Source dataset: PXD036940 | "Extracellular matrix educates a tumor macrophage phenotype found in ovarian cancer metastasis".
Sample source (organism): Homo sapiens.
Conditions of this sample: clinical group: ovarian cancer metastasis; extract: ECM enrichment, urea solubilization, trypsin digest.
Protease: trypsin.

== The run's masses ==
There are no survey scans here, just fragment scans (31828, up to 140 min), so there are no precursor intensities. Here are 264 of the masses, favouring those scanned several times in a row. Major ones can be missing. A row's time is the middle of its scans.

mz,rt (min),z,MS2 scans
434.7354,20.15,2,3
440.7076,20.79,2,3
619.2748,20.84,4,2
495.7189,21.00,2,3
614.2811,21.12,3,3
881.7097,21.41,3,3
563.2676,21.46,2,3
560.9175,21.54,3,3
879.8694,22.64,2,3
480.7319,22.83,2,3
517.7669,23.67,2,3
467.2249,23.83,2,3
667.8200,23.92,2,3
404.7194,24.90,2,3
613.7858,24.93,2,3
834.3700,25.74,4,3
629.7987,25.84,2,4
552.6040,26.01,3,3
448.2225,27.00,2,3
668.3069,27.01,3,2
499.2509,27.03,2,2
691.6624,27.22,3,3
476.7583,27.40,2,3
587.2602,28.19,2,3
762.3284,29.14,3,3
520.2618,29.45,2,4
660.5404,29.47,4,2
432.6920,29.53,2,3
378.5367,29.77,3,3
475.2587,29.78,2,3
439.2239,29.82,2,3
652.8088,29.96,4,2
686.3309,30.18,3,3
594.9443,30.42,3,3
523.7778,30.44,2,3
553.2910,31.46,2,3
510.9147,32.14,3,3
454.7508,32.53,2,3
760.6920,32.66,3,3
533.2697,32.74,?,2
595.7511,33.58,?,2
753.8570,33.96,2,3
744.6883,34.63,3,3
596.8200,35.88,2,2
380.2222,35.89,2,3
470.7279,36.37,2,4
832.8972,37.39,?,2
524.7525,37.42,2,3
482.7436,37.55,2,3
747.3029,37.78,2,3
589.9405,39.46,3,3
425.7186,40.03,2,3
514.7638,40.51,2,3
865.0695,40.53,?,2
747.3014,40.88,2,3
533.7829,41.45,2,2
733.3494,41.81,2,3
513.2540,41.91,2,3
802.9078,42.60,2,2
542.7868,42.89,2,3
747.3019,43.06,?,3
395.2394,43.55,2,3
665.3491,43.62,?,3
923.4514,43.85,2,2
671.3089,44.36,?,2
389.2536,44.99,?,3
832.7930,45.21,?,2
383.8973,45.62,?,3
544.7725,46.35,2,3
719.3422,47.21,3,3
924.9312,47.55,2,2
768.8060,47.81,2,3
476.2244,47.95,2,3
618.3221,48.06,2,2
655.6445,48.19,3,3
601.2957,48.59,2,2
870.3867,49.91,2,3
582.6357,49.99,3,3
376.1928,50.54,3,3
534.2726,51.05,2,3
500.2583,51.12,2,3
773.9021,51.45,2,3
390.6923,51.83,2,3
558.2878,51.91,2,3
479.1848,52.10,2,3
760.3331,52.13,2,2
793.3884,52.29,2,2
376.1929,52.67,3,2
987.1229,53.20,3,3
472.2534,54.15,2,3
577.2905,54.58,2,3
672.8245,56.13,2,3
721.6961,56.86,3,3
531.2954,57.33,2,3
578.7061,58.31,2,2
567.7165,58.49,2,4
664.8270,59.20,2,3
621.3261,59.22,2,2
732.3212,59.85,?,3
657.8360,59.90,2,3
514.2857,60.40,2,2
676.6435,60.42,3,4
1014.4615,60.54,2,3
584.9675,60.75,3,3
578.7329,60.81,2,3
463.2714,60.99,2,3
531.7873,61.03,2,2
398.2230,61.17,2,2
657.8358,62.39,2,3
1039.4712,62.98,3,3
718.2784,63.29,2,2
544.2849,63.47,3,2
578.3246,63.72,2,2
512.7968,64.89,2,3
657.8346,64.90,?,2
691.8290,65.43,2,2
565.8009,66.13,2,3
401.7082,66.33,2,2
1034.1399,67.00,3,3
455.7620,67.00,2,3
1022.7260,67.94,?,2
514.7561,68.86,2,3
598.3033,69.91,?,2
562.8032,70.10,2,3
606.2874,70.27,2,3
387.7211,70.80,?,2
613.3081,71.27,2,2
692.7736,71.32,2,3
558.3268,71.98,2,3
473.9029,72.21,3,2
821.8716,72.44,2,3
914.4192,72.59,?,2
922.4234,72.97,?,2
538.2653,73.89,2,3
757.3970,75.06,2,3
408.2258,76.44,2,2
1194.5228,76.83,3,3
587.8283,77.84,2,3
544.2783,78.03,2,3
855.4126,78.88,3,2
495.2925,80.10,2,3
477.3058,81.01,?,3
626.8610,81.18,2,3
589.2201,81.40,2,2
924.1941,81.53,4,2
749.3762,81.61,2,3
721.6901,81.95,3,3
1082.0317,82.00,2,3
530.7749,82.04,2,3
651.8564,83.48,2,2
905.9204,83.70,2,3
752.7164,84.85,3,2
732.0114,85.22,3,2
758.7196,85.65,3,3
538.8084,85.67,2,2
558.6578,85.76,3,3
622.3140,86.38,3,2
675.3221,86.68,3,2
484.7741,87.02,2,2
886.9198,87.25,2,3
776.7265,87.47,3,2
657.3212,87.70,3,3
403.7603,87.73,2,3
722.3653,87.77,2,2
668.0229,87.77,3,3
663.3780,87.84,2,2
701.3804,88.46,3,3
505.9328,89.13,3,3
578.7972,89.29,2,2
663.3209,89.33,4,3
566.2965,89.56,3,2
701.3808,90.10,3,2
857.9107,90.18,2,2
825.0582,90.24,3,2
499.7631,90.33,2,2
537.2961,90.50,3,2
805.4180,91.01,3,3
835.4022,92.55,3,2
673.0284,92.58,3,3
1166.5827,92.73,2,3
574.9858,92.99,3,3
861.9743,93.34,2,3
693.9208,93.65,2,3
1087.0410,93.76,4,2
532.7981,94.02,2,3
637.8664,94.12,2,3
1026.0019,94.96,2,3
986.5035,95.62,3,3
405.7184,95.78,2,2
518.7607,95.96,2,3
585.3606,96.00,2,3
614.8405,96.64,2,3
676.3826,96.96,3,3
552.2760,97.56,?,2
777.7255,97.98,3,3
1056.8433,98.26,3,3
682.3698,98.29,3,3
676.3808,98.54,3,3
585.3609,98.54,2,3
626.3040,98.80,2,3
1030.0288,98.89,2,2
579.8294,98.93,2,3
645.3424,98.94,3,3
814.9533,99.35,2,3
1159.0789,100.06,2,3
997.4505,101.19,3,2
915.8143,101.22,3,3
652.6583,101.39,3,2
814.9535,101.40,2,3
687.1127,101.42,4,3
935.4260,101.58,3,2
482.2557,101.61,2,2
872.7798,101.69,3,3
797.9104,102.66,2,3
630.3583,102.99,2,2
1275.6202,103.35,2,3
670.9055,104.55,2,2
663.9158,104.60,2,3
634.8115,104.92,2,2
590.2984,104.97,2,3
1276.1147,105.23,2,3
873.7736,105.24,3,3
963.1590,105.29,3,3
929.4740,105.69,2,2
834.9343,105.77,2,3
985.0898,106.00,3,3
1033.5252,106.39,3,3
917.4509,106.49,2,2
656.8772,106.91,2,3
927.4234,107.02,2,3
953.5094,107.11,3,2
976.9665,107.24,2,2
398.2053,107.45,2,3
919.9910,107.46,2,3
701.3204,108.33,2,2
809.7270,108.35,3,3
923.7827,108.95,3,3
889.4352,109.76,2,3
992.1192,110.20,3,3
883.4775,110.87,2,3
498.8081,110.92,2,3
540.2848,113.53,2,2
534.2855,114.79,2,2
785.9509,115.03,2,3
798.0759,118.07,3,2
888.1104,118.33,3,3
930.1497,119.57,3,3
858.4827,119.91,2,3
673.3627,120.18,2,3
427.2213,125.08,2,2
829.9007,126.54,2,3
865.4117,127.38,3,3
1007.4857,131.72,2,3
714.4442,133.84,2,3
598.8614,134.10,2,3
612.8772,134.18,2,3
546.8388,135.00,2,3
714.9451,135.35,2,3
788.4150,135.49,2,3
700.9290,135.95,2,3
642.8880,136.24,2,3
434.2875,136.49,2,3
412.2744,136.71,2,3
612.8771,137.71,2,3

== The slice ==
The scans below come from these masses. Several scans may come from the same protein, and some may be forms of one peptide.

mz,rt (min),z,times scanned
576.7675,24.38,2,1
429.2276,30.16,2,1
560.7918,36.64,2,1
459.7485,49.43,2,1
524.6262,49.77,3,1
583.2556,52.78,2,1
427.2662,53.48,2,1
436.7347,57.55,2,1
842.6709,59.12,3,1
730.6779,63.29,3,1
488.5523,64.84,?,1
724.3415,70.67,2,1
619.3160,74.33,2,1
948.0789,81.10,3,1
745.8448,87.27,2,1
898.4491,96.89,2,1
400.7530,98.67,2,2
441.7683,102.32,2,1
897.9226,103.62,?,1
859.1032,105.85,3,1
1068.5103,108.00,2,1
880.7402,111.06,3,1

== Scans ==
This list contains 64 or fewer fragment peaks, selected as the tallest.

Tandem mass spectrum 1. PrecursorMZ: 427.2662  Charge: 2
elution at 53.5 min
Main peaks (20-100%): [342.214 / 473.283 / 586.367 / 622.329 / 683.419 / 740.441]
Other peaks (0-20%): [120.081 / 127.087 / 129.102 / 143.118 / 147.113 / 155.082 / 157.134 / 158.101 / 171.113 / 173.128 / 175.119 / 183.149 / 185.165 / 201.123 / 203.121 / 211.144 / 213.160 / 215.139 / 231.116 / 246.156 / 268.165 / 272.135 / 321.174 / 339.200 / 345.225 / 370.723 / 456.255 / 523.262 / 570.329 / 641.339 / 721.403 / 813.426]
Annotation:
175.119  y1 +R
246.156  y2 +A
345.225  y3 +V
473.283  y4 +Q
586.367  y5 +L
683.419  y6 +P
342.214  y6^2+
740.441  y7 +G
370.723  y7^2+
171.113  b2 +LG
268.165  b3 +P
456.255  y4-17
143.118  a2
127.087  internal-GP-28
155.082  internal-GP
183.149  internal-PL-28
211.144  internal-PL
339.200  internal-PLQ
Rank 1: LGPLQVAR - secure, 99%
Protein: Electron transfer flavoprotein subunit beta (ETFB, P38117)

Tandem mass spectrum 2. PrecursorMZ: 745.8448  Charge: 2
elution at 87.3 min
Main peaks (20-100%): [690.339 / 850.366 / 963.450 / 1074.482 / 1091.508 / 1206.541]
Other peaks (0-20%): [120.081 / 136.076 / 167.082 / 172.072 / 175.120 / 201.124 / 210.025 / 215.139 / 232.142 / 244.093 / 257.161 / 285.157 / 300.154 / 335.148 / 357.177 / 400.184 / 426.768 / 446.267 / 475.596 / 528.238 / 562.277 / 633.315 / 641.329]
Annotation:
175.120  y1 +R
335.148  y2 +C[+57.0215]
562.277  y5 +GGL
633.315  y6 +A
690.339  y7 +G
850.366  y8 +C[+57.0215]
963.450  y9 +L
1091.508  y10 +Q
1206.541  y11 +D
172.072  b2 +[+43.0058]-GA
285.157  b3 +L
400.184  b4 +D
528.238  b5 +Q
641.329  b6 +L
1074.482  y10-17
257.161  a3
244.093  internal-DQ
300.154  internal-ALD
357.177  internal-LDQ
Rank 1: [+43.0058]-GALDQLC[+57.0215]GAGGLC[+57.0215]R - probable, 85%
Protein: Laminin subunit alpha-5 (LAMA5, O15230)

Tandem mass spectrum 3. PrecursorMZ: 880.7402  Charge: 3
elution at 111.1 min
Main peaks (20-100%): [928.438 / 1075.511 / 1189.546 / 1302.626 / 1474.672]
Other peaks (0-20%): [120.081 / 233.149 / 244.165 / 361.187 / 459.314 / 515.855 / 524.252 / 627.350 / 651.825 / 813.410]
Annotation:
233.149  y2 +TI
627.350  b5
813.410  b7 +GE
928.438  b8 +D
1075.511  b9 +F
1189.546  b10 +N
1302.626  b11 +L
651.825  b11^2+
1474.672  b13 +GD
120.081  Imm-F
Rank 1: RLLEDGEDFNLGDALDSSNSMQTI - probable, 90%
Protein: Keratin, type I cytoskeletal 18 (KRT18, P05783) (or a close relative)

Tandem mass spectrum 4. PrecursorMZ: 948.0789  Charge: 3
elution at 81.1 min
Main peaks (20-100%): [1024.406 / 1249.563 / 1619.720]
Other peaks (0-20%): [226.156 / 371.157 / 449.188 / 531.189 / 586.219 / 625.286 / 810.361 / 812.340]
Annotation:
449.188  y3 +C[+57.0215]NR
812.340  y6 +FTD
1024.406  y8 +PN[+0.9840]
1249.563  y10 +PK
625.286  y10^2+
1619.720  y14
810.361  y14^2+
226.156  internal-PK
371.157  internal-PASD
Rank 1: EGIC[+57.0215]NGFTALC[+57.0215]PASDPKPN[+0.9840]FTDC[+57.0215]NR - uncertain, 60%
Protein: Disintegrin and metalloproteinase domain-containing protein 10 (ADAM10, O14672), if the peptide is right

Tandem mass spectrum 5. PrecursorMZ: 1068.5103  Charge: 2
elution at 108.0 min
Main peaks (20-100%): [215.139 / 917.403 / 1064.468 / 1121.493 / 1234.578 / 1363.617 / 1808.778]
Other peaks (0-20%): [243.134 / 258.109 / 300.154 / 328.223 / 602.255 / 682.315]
Annotation:
215.139  y2 +PV
328.223  y3 +I
602.255  b5
917.403  b8 +LSD
1064.468  b9 +F
1121.493  b10 +G
1234.578  b11 +L
1363.617  b12 +E
682.315  b12^2+
1808.778  b17
243.134  internal-EL
258.109  internal-AGE
300.154  internal-GLE
Rank 1: TFSHELSDFGLESTAGEIPV - probable, 90%
Protein: Protein disulfide-isomerase A3 (PDIA3, P30101)

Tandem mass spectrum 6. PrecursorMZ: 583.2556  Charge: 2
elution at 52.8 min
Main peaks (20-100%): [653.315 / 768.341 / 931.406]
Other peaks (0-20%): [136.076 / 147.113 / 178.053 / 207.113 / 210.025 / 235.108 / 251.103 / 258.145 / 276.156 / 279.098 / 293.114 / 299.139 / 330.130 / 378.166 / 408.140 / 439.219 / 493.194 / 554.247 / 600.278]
Annotation:
147.113  y1 +K
276.156  y2 +E
439.219  y3 +Y
554.247  y4 +D
653.315  y5 +V
768.341  y6 +D
931.406  y7 +Y
235.108  b2 +AY
258.145  y2-18
207.113  a2
251.103  internal-YD-28
279.098  internal-YD
293.114  internal-YE
330.130  internal-DVD
378.166  internal-YDV
408.140  internal-DYE
493.194  internal-YDVD
136.076  Imm-Y
Rank 1: AYYDVDYEK - secure, 99%
Protein: Protein disulfide-isomerase A3 (PDIA3, P30101)

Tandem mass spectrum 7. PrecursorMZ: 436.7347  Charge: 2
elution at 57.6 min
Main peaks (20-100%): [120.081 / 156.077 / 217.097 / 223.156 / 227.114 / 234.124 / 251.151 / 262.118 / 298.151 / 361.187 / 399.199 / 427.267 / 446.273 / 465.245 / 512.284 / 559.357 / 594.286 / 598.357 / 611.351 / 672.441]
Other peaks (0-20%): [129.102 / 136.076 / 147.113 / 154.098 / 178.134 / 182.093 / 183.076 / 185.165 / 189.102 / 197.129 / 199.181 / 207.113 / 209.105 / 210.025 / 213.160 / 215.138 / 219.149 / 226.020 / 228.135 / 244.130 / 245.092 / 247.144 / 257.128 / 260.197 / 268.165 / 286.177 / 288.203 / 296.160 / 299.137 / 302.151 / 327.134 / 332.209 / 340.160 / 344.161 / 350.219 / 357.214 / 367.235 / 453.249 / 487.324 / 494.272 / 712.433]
Annotation:
156.077  y1 +H
227.114  y2 +A
298.151  y3 +A
399.199  y4 +T
512.284  y5 +L
611.351  y6 +V
262.118  b2 +NF
361.187  b3 +V
209.105  y2-18
494.272  y5-18
245.092  b2-17
344.161  b3-17
234.124  a2
185.165  internal-VL-28
197.129  internal-LT-18
213.160  internal-VL
215.138  internal-LT
219.149  internal-FV-28
244.130  internal-TAA
247.144  internal-FV
268.165  internal-LTA-18
286.177  internal-LTA
357.214  internal-LTAA
120.081  Imm-F
Rank 1: NFVLTAAH - secure, 99%
Protein: Chymase (CMA1, P23946) (or a close relative)

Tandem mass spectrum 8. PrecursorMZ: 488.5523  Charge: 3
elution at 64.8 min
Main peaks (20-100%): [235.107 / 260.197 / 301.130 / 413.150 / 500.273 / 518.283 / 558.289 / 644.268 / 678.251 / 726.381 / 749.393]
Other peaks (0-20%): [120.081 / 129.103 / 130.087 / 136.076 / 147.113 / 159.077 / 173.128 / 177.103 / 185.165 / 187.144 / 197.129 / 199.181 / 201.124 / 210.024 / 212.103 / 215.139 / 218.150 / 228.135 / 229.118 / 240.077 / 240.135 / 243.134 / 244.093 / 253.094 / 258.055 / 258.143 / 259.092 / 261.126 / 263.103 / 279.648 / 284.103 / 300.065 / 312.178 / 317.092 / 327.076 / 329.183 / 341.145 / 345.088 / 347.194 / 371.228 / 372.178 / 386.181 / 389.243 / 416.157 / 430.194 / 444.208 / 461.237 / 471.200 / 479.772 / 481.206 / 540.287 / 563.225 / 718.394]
Annotation:
147.113  y1 +K
218.150  y2 +A
347.194  y3 +E
461.237  y4 +N
558.289  y5 +P
279.648  y5^2+
263.103  b2 +DF
563.225  b4 +YH
678.251  b5 +D
129.103  y1-18
130.087  y1-17
201.124  y2-17
329.183  y3-18
444.208  y4-17
235.107  a2
341.145  internal-PNE
416.157  internal-YHD
481.206  internal-HDLD
120.081  Imm-F
136.076  Imm-Y
Rank 1: DFYHDLDPNEAK - secure, 99%
Protein: Heat shock 70 kDa protein 12A (HSPA12A, O43301)

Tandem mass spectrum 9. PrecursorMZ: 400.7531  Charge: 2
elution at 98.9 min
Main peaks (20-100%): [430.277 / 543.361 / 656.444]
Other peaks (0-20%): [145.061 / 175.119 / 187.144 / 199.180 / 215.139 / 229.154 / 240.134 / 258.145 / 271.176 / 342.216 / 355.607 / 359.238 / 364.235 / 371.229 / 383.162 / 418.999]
Annotation:
175.119  y1 +R
359.238  y3 +AI
430.277  y4 +A
543.361  y5 +L
656.444  y6 +L
145.061  b1 +[+43.0058]-T
258.145  b2 +L
371.229  b3 +L
271.176  y2-17
342.216  y3-17
240.134  b2-18
Rank 1: [+43.0058]-TLLAAIR - probable, 90%
Protein: Laminin subunit alpha-5 (LAMA5, O15230)

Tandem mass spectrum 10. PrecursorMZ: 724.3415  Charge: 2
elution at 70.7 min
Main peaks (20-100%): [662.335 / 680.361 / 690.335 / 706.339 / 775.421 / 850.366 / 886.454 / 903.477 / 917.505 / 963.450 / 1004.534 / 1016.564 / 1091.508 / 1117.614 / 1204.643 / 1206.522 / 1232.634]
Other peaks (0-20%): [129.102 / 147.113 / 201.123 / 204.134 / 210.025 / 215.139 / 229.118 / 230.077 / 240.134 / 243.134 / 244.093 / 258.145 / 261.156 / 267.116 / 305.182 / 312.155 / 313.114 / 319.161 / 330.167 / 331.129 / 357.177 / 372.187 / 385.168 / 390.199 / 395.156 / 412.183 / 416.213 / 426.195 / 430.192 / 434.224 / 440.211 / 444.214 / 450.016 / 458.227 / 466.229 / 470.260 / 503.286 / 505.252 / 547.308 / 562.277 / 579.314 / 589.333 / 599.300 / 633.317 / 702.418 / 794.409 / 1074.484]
Relative to scan 2, this peptide measures about 43.01 Da lighter. Recurring here: scan 2's y5, y6, y7, y8, y9 and y10. Shifted by that mass: that scan's b4 to 357.177.
Annotation:
505.252  y4
562.277  y5 +G
633.317  y6 +A
690.335  y7 +G
850.366  y8 +C[+57.0215]
963.450  y9 +L
1091.508  y10 +Q
357.177  b4
1074.484  y10-17
470.260  internal-LDQL
Rank 1: GALDQLC[+57.0215]GAGGLC[+57.0215]R - secure, 99%
Protein: Laminin subunit alpha-5 (LAMA5, O15230)

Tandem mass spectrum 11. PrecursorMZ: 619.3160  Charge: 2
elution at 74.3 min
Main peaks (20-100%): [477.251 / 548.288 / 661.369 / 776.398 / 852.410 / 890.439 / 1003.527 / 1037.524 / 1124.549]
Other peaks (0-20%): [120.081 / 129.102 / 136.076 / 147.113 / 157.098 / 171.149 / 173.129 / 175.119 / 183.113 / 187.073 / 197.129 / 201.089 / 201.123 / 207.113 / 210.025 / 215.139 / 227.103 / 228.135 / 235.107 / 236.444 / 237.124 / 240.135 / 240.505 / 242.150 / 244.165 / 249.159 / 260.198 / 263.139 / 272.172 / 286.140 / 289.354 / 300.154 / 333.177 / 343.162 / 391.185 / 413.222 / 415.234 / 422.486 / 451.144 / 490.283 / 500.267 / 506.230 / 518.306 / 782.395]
Annotation:
147.113  y1 +K
260.198  y2 +I
477.251  y4 +GC[+57.0215]
548.288  y5 +A
661.369  y6 +L
776.398  y7 +D
890.439  y8 +N
1003.527  y9 +L
235.107  b2 +AY
129.102  y1-18
207.113  a2
228.135  internal-LN
242.150  internal-LAG
300.154  internal-DLA
343.162  internal-LND
136.076  Imm-Y
Rank 1: AYLNDLAGC[+57.0215]IK - secure, 99%
Protein: Aldehyde dehydrogenase 1A1 (ALDH1A1, P00352)

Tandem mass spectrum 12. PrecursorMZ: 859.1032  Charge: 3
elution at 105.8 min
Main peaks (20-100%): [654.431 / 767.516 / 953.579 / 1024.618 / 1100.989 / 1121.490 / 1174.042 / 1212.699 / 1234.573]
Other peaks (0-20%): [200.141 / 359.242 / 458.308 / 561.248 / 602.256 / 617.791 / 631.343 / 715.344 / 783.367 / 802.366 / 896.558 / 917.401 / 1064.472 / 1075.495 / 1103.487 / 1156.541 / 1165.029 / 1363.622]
Against scan 5, the neutral mass is about 439.28 Da heavier. The peaks in common include scan 5's b5, b8, b9, b10, b11 and b12. Shifted by that mass: that scan's y2 to 654.431 (y6 here), y3 to 767.516 (y7 here).
Annotation:
359.242  y3 +AIR
458.308  y4 +V
654.431  y6 +PV
767.516  y7 +I
896.558  y8 +E
953.579  y9 +G
1024.618  y10 +A
1212.699  y12 +ST
602.256  b5
715.344  b6 +L
802.366  b7 +S
917.401  b8 +D
1064.472  b9 +F
1121.490  b10 +G
561.248  b10^2+
1234.573  b11 +L
617.791  b11^2+
1363.622  b12 +E
1103.487  b10-18
Rank 1: TFSHELSDFGLESTAGEIPVVAIR - secure, 99%
Protein: Protein disulfide-isomerase A3 (PDIA3, P30101)

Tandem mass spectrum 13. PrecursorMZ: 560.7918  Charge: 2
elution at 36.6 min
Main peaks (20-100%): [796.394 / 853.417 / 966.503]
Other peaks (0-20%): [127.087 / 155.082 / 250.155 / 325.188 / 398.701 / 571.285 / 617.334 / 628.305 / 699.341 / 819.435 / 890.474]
Annotation:
571.285  y5
628.305  y6 +G
699.341  y7 +A
796.394  y8 +P
398.701  y8^2+
853.417  y9 +G
966.503  y10 +I
155.082  b2 +GP
325.188  b4 +IG
250.155  b3-18
127.087  a2
Rank 1: GPIGPAGPP[+15.9949]GER - favoured, 70%
Protein: Collectin-12 (COLEC12, Q5KU26), if the peptide is right

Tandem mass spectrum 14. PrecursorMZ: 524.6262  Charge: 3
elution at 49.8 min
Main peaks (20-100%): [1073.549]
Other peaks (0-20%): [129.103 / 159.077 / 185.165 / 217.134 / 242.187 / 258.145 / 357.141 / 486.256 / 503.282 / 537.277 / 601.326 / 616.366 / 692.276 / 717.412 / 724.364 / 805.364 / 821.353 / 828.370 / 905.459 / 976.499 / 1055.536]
Annotation:
503.282  y4
616.366  y5 +L
717.412  y6 +T
976.499  y9 +GSD
1073.549  y10 +P
537.277  y10^2+
601.326  y11^2+ +K
159.077  b2 +TG
258.145  b3 +V
129.103  y1-18
486.256  y4-17
1055.536  y10-18
242.187  internal-LK
357.141  internal-PGSD
Rank 1: TGVLKPGSDTLQEVK - secure, 99%
Protein: Chymase (CMA1, P23946)

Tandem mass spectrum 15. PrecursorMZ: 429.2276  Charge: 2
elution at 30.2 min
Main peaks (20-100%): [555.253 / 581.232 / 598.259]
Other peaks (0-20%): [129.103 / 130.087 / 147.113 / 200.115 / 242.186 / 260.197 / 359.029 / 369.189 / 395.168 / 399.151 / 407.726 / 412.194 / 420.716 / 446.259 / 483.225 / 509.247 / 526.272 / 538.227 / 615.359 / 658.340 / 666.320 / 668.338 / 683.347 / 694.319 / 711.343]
Annotation:
147.113  y1 +K
260.197  y2 +L
446.259  y4 +AD
412.194  b4
598.259  b6 +AD
711.343  b7 +L
129.103  y1-18
130.087  y1-17
242.186  y2-18
395.168  b4-17
581.232  b6-17
694.319  b7-17
683.347  a7
420.716  precursor-17^2+
Rank 1: [-17.0265]-QSRGADLK - secure, 99%
Protein: LIX1-like protein (LIX1L, Q8IVB5)

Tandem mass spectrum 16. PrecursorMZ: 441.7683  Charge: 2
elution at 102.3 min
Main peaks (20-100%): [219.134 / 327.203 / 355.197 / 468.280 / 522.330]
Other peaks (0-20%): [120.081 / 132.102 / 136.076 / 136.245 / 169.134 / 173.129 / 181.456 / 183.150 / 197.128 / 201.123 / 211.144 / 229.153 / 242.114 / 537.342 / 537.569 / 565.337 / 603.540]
Annotation:
132.102  y1 +L
219.134  y2 +S
211.144  b2 +LP
355.197  b4 +SG
468.280  b5 +L
565.337  b6 +P
201.123  y2-18
183.150  a2
327.203  a4
537.342  a6
169.134  internal-PV-28
197.128  internal-PV
242.114  internal-PSG
Rank 1: LPSGLPVSL - secure, 99%
Protein: Lumican (LUM, P51884)

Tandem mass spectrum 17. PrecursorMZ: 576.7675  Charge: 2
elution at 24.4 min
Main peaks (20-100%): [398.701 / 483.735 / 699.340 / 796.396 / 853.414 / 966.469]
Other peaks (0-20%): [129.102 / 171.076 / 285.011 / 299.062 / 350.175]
Annotation:
699.340  y7
350.175  y7^2+
796.396  y8 +P
398.701  y8^2+
853.414  y9 +G
966.469  y10 +P[+15.9949]
483.735  y10^2+
171.076  internal-P[+15.9949]G
Rank 1: GEP[+15.9949]GPP[+15.9949]GPAGER - outside chance, 35%
Protein: Collectin-12 (COLEC12, Q5KU26), if the peptide is right

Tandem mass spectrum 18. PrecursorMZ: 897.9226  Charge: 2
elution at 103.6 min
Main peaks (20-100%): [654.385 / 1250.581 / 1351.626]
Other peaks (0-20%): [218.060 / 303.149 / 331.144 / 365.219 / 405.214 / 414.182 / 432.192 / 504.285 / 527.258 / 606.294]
Annotation:
606.294  y5
1250.581  y11
1351.626  y12 +T
218.060  b2 +C[+57.0215]G
331.144  b3 +I
303.149  a3
Rank 1: C[+57.0215]GILTPGDDFLC[+57.0215]LEGK - probable, 90%
Protein: Plasma membrane calcium-transporting ATPase 4 (ATP2B4, P23634)

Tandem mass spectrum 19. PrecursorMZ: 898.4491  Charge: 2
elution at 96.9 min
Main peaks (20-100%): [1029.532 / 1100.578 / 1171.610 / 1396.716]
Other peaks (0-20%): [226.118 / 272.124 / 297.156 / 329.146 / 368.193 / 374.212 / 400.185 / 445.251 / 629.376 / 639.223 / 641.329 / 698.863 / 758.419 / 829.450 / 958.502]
Annotation:
374.212  y3 +AQR
445.251  y4 +A
629.376  y6 +LA
758.419  y7 +E
829.450  y8 +A
958.502  y9 +E
1029.532  y10 +A
1100.578  y11 +A
1171.610  y12 +A
1396.716  y14 +PQ
698.863  y14^2+
272.124  b2 +[+43.0058]-DL
329.146  b3 +G
400.185  b4 +A
641.329  y13-18^2+
226.118  internal-PQ
297.156  internal-APQ
368.193  internal-APQA
Rank 1: [+43.0058]-DLGAPQAAAEAELAAAQR - favoured, 80%
Protein: Laminin subunit alpha-5 (LAMA5, O15230), if the peptide is right

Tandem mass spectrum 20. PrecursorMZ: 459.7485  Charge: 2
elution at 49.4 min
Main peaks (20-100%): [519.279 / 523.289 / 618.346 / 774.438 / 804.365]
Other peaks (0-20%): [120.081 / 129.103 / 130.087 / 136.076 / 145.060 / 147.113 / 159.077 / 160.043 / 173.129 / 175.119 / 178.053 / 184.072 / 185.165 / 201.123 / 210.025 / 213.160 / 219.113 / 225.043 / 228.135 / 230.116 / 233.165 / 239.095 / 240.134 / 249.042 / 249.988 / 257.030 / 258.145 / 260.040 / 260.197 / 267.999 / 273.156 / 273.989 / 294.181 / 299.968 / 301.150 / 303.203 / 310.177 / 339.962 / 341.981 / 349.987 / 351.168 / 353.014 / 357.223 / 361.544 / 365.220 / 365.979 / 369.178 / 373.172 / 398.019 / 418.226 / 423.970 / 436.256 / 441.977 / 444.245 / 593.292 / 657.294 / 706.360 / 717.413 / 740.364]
Annotation:
147.113  y1 +K
303.203  y3 +GV
418.226  y4 +D
519.279  y5 +T
618.346  y6 +V
717.413  y7 +V
774.438  y8 +G
145.060  b1 +[+43.0058]-T
301.150  b3 +GV
129.103  y1-18
130.087  y1-17
184.072  b2-18
273.156  a3
173.129  internal-VT-28
201.123  internal-VT
373.172  internal-VTDG
Rank 1: [+43.0058]-TGVVTDGVK - favoured, 80%
Protein: Electron transfer flavoprotein subunit beta (ETFB, P38117), if the peptide is right

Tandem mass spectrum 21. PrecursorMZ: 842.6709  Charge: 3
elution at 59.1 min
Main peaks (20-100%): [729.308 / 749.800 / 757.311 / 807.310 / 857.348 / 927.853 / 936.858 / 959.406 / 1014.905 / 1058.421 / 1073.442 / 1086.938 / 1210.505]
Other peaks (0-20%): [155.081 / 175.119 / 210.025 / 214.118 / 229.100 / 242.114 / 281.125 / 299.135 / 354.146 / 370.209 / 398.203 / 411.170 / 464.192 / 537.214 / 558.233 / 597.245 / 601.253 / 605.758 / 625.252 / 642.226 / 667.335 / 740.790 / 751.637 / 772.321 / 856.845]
Annotation:
175.119  y1 +R
464.192  y3 +C[+57.0215]E
601.253  y4 +H
729.308  y6 +GA
959.406  y8 +TE
1073.442  y9 +N
1210.505  y10 +H
605.758  y10^2+
749.800  y12^2+ +C[+57.0215]Q
807.310  y13^2+ +D
856.845  y14^2+ +V
936.858  y15^2+ +C[+57.0215]
1014.905  y17^2+ +GV
1058.421  y18^2+ +S
1086.938  y19^2+ +G
757.311  y20^3+ +P
354.146  b3 +C[+39.9949]LP
411.170  b4 +G
927.853  b17^2+
597.245  y10-17^2+
740.790  y12-18^2+
537.214  b6-18
229.100  a2
155.081  internal-PG
242.114  internal-PGS
299.135  internal-PGSG
398.203  internal-PGSGV
558.233  internal-PGSGVC[+57.0215]
Rank 1: C[+39.9949]LPGSGVC[+57.0215]VDC[+57.0215]QHNTEGAHC[+57.0215]ER - favoured, 70%
Protein: Laminin subunit alpha-5 (LAMA5, O15230), if the peptide is right

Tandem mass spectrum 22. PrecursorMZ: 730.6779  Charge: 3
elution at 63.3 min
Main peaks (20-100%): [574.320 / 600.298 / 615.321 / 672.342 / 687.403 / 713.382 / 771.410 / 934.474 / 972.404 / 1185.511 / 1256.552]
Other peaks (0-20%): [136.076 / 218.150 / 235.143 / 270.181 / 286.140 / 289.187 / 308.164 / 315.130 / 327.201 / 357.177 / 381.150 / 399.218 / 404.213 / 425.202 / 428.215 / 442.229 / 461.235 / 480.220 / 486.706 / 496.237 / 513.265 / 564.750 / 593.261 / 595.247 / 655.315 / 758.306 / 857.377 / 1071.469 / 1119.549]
Annotation:
615.321  y5
308.164  y5^2+
672.342  y6 +G
771.410  y7 +V
934.474  y8 +Y
1119.549  y11 +GGA
381.150  b3 +NEH
480.220  b4 +V
595.247  b5 +D
758.306  b6 +Y
857.377  b7 +V
972.404  b8 +D
486.706  b8^2+
1071.469  b9 +V
564.750  b10^2+ +G
1185.511  b11 +G
593.261  b11^2+
1256.552  b12 +A
655.315  y6-17
136.076  Imm-Y
Rank 1: NEHVDYVDVGGAYVGPTQNR - secure, 99%
Protein: Amine oxidase [flavin-containing] A (MAOA, P21397)

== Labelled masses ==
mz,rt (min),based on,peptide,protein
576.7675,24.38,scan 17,GEP[+15.9949]GPP[+15.9949]GPAGER (only a guess),"COLEC12, if the peptide is right"
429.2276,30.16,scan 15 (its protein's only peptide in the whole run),[-17.0265]-QSRGADLK,LIX1L (rests on one peptide)
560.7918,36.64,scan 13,GPIGPAGPP[+15.9949]GER (uncertain),"COLEC12, if the peptide is right"
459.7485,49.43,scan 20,[+43.0058]-TGVVTDGVK (uncertain),"ETFB, if the peptide is right"
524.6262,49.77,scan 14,TGVLKPGSDTLQEVK,CMA1
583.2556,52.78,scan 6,AYYDVDYEK,PDIA3
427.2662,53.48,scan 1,LGPLQVAR,ETFB
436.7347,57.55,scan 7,NFVLTAAH,CMA1 (or a close relative)
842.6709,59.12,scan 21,C[+39.9949]LPGSGVC[+57.0215]VDC[+57.0215]QHNTEGAHC[+57.0215]ER (uncertain),"LAMA5, if the peptide is right"
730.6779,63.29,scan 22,NEHVDYVDVGGAYVGPTQNR,MAOA
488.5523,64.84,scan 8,DFYHDLDPNEAK,HSPA12A
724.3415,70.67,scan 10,GALDQLC[+57.0215]GAGGLC[+57.0215]R,LAMA5
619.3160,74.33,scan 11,AYLNDLAGC[+57.0215]IK,ALDH1A1
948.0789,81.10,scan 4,EGIC[+57.0215]NGFTALC[+57.0215]PASDPKPN[+0.9840]FTDC[+57.0215]NR (uncertain),"ADAM10, if the peptide is right"
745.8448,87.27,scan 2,[+43.0058]-GALDQLC[+57.0215]GAGGLC[+57.0215]R,LAMA5
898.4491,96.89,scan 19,[+43.0058]-DLGAPQAAAEAELAAAQR (uncertain),"LAMA5, if the peptide is right"
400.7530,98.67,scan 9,[+43.0058]-TLLAAIR,LAMA5
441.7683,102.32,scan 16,LPSGLPVSL,LUM
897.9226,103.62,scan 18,C[+57.0215]GILTPGDDFLC[+57.0215]LEGK,ATP2B4
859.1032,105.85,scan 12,TFSHELSDFGLESTAGEIPVVAIR,PDIA3
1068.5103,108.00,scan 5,TFSHELSDFGLESTAGEIPV,PDIA3
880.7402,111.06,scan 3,RLLEDGEDFNLGDALDSSNSMQTI,KRT18 (or a close relative)

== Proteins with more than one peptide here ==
- Scans 2, 9 and 10: 2 peptides of Laminin subunit alpha-5 (LAMA5, O15230). These scans cover residues 638-651 and 2277-2283 of its 3695 residues. Scans 19 and 21 may belong here too.
- Scans 5, 6 and 12: 3 peptides of Protein disulfide-isomerase A3 (PDIA3, P30101). These scans cover residues 263-271 and 306-329 of its 505 residues.
- Scans 7 and 14: 2 peptides of Chymase (CMA1, P23946). These scans cover residues 59-66 and 152-166 of its 247 residues. 1 of the peptides could also come from a close relative.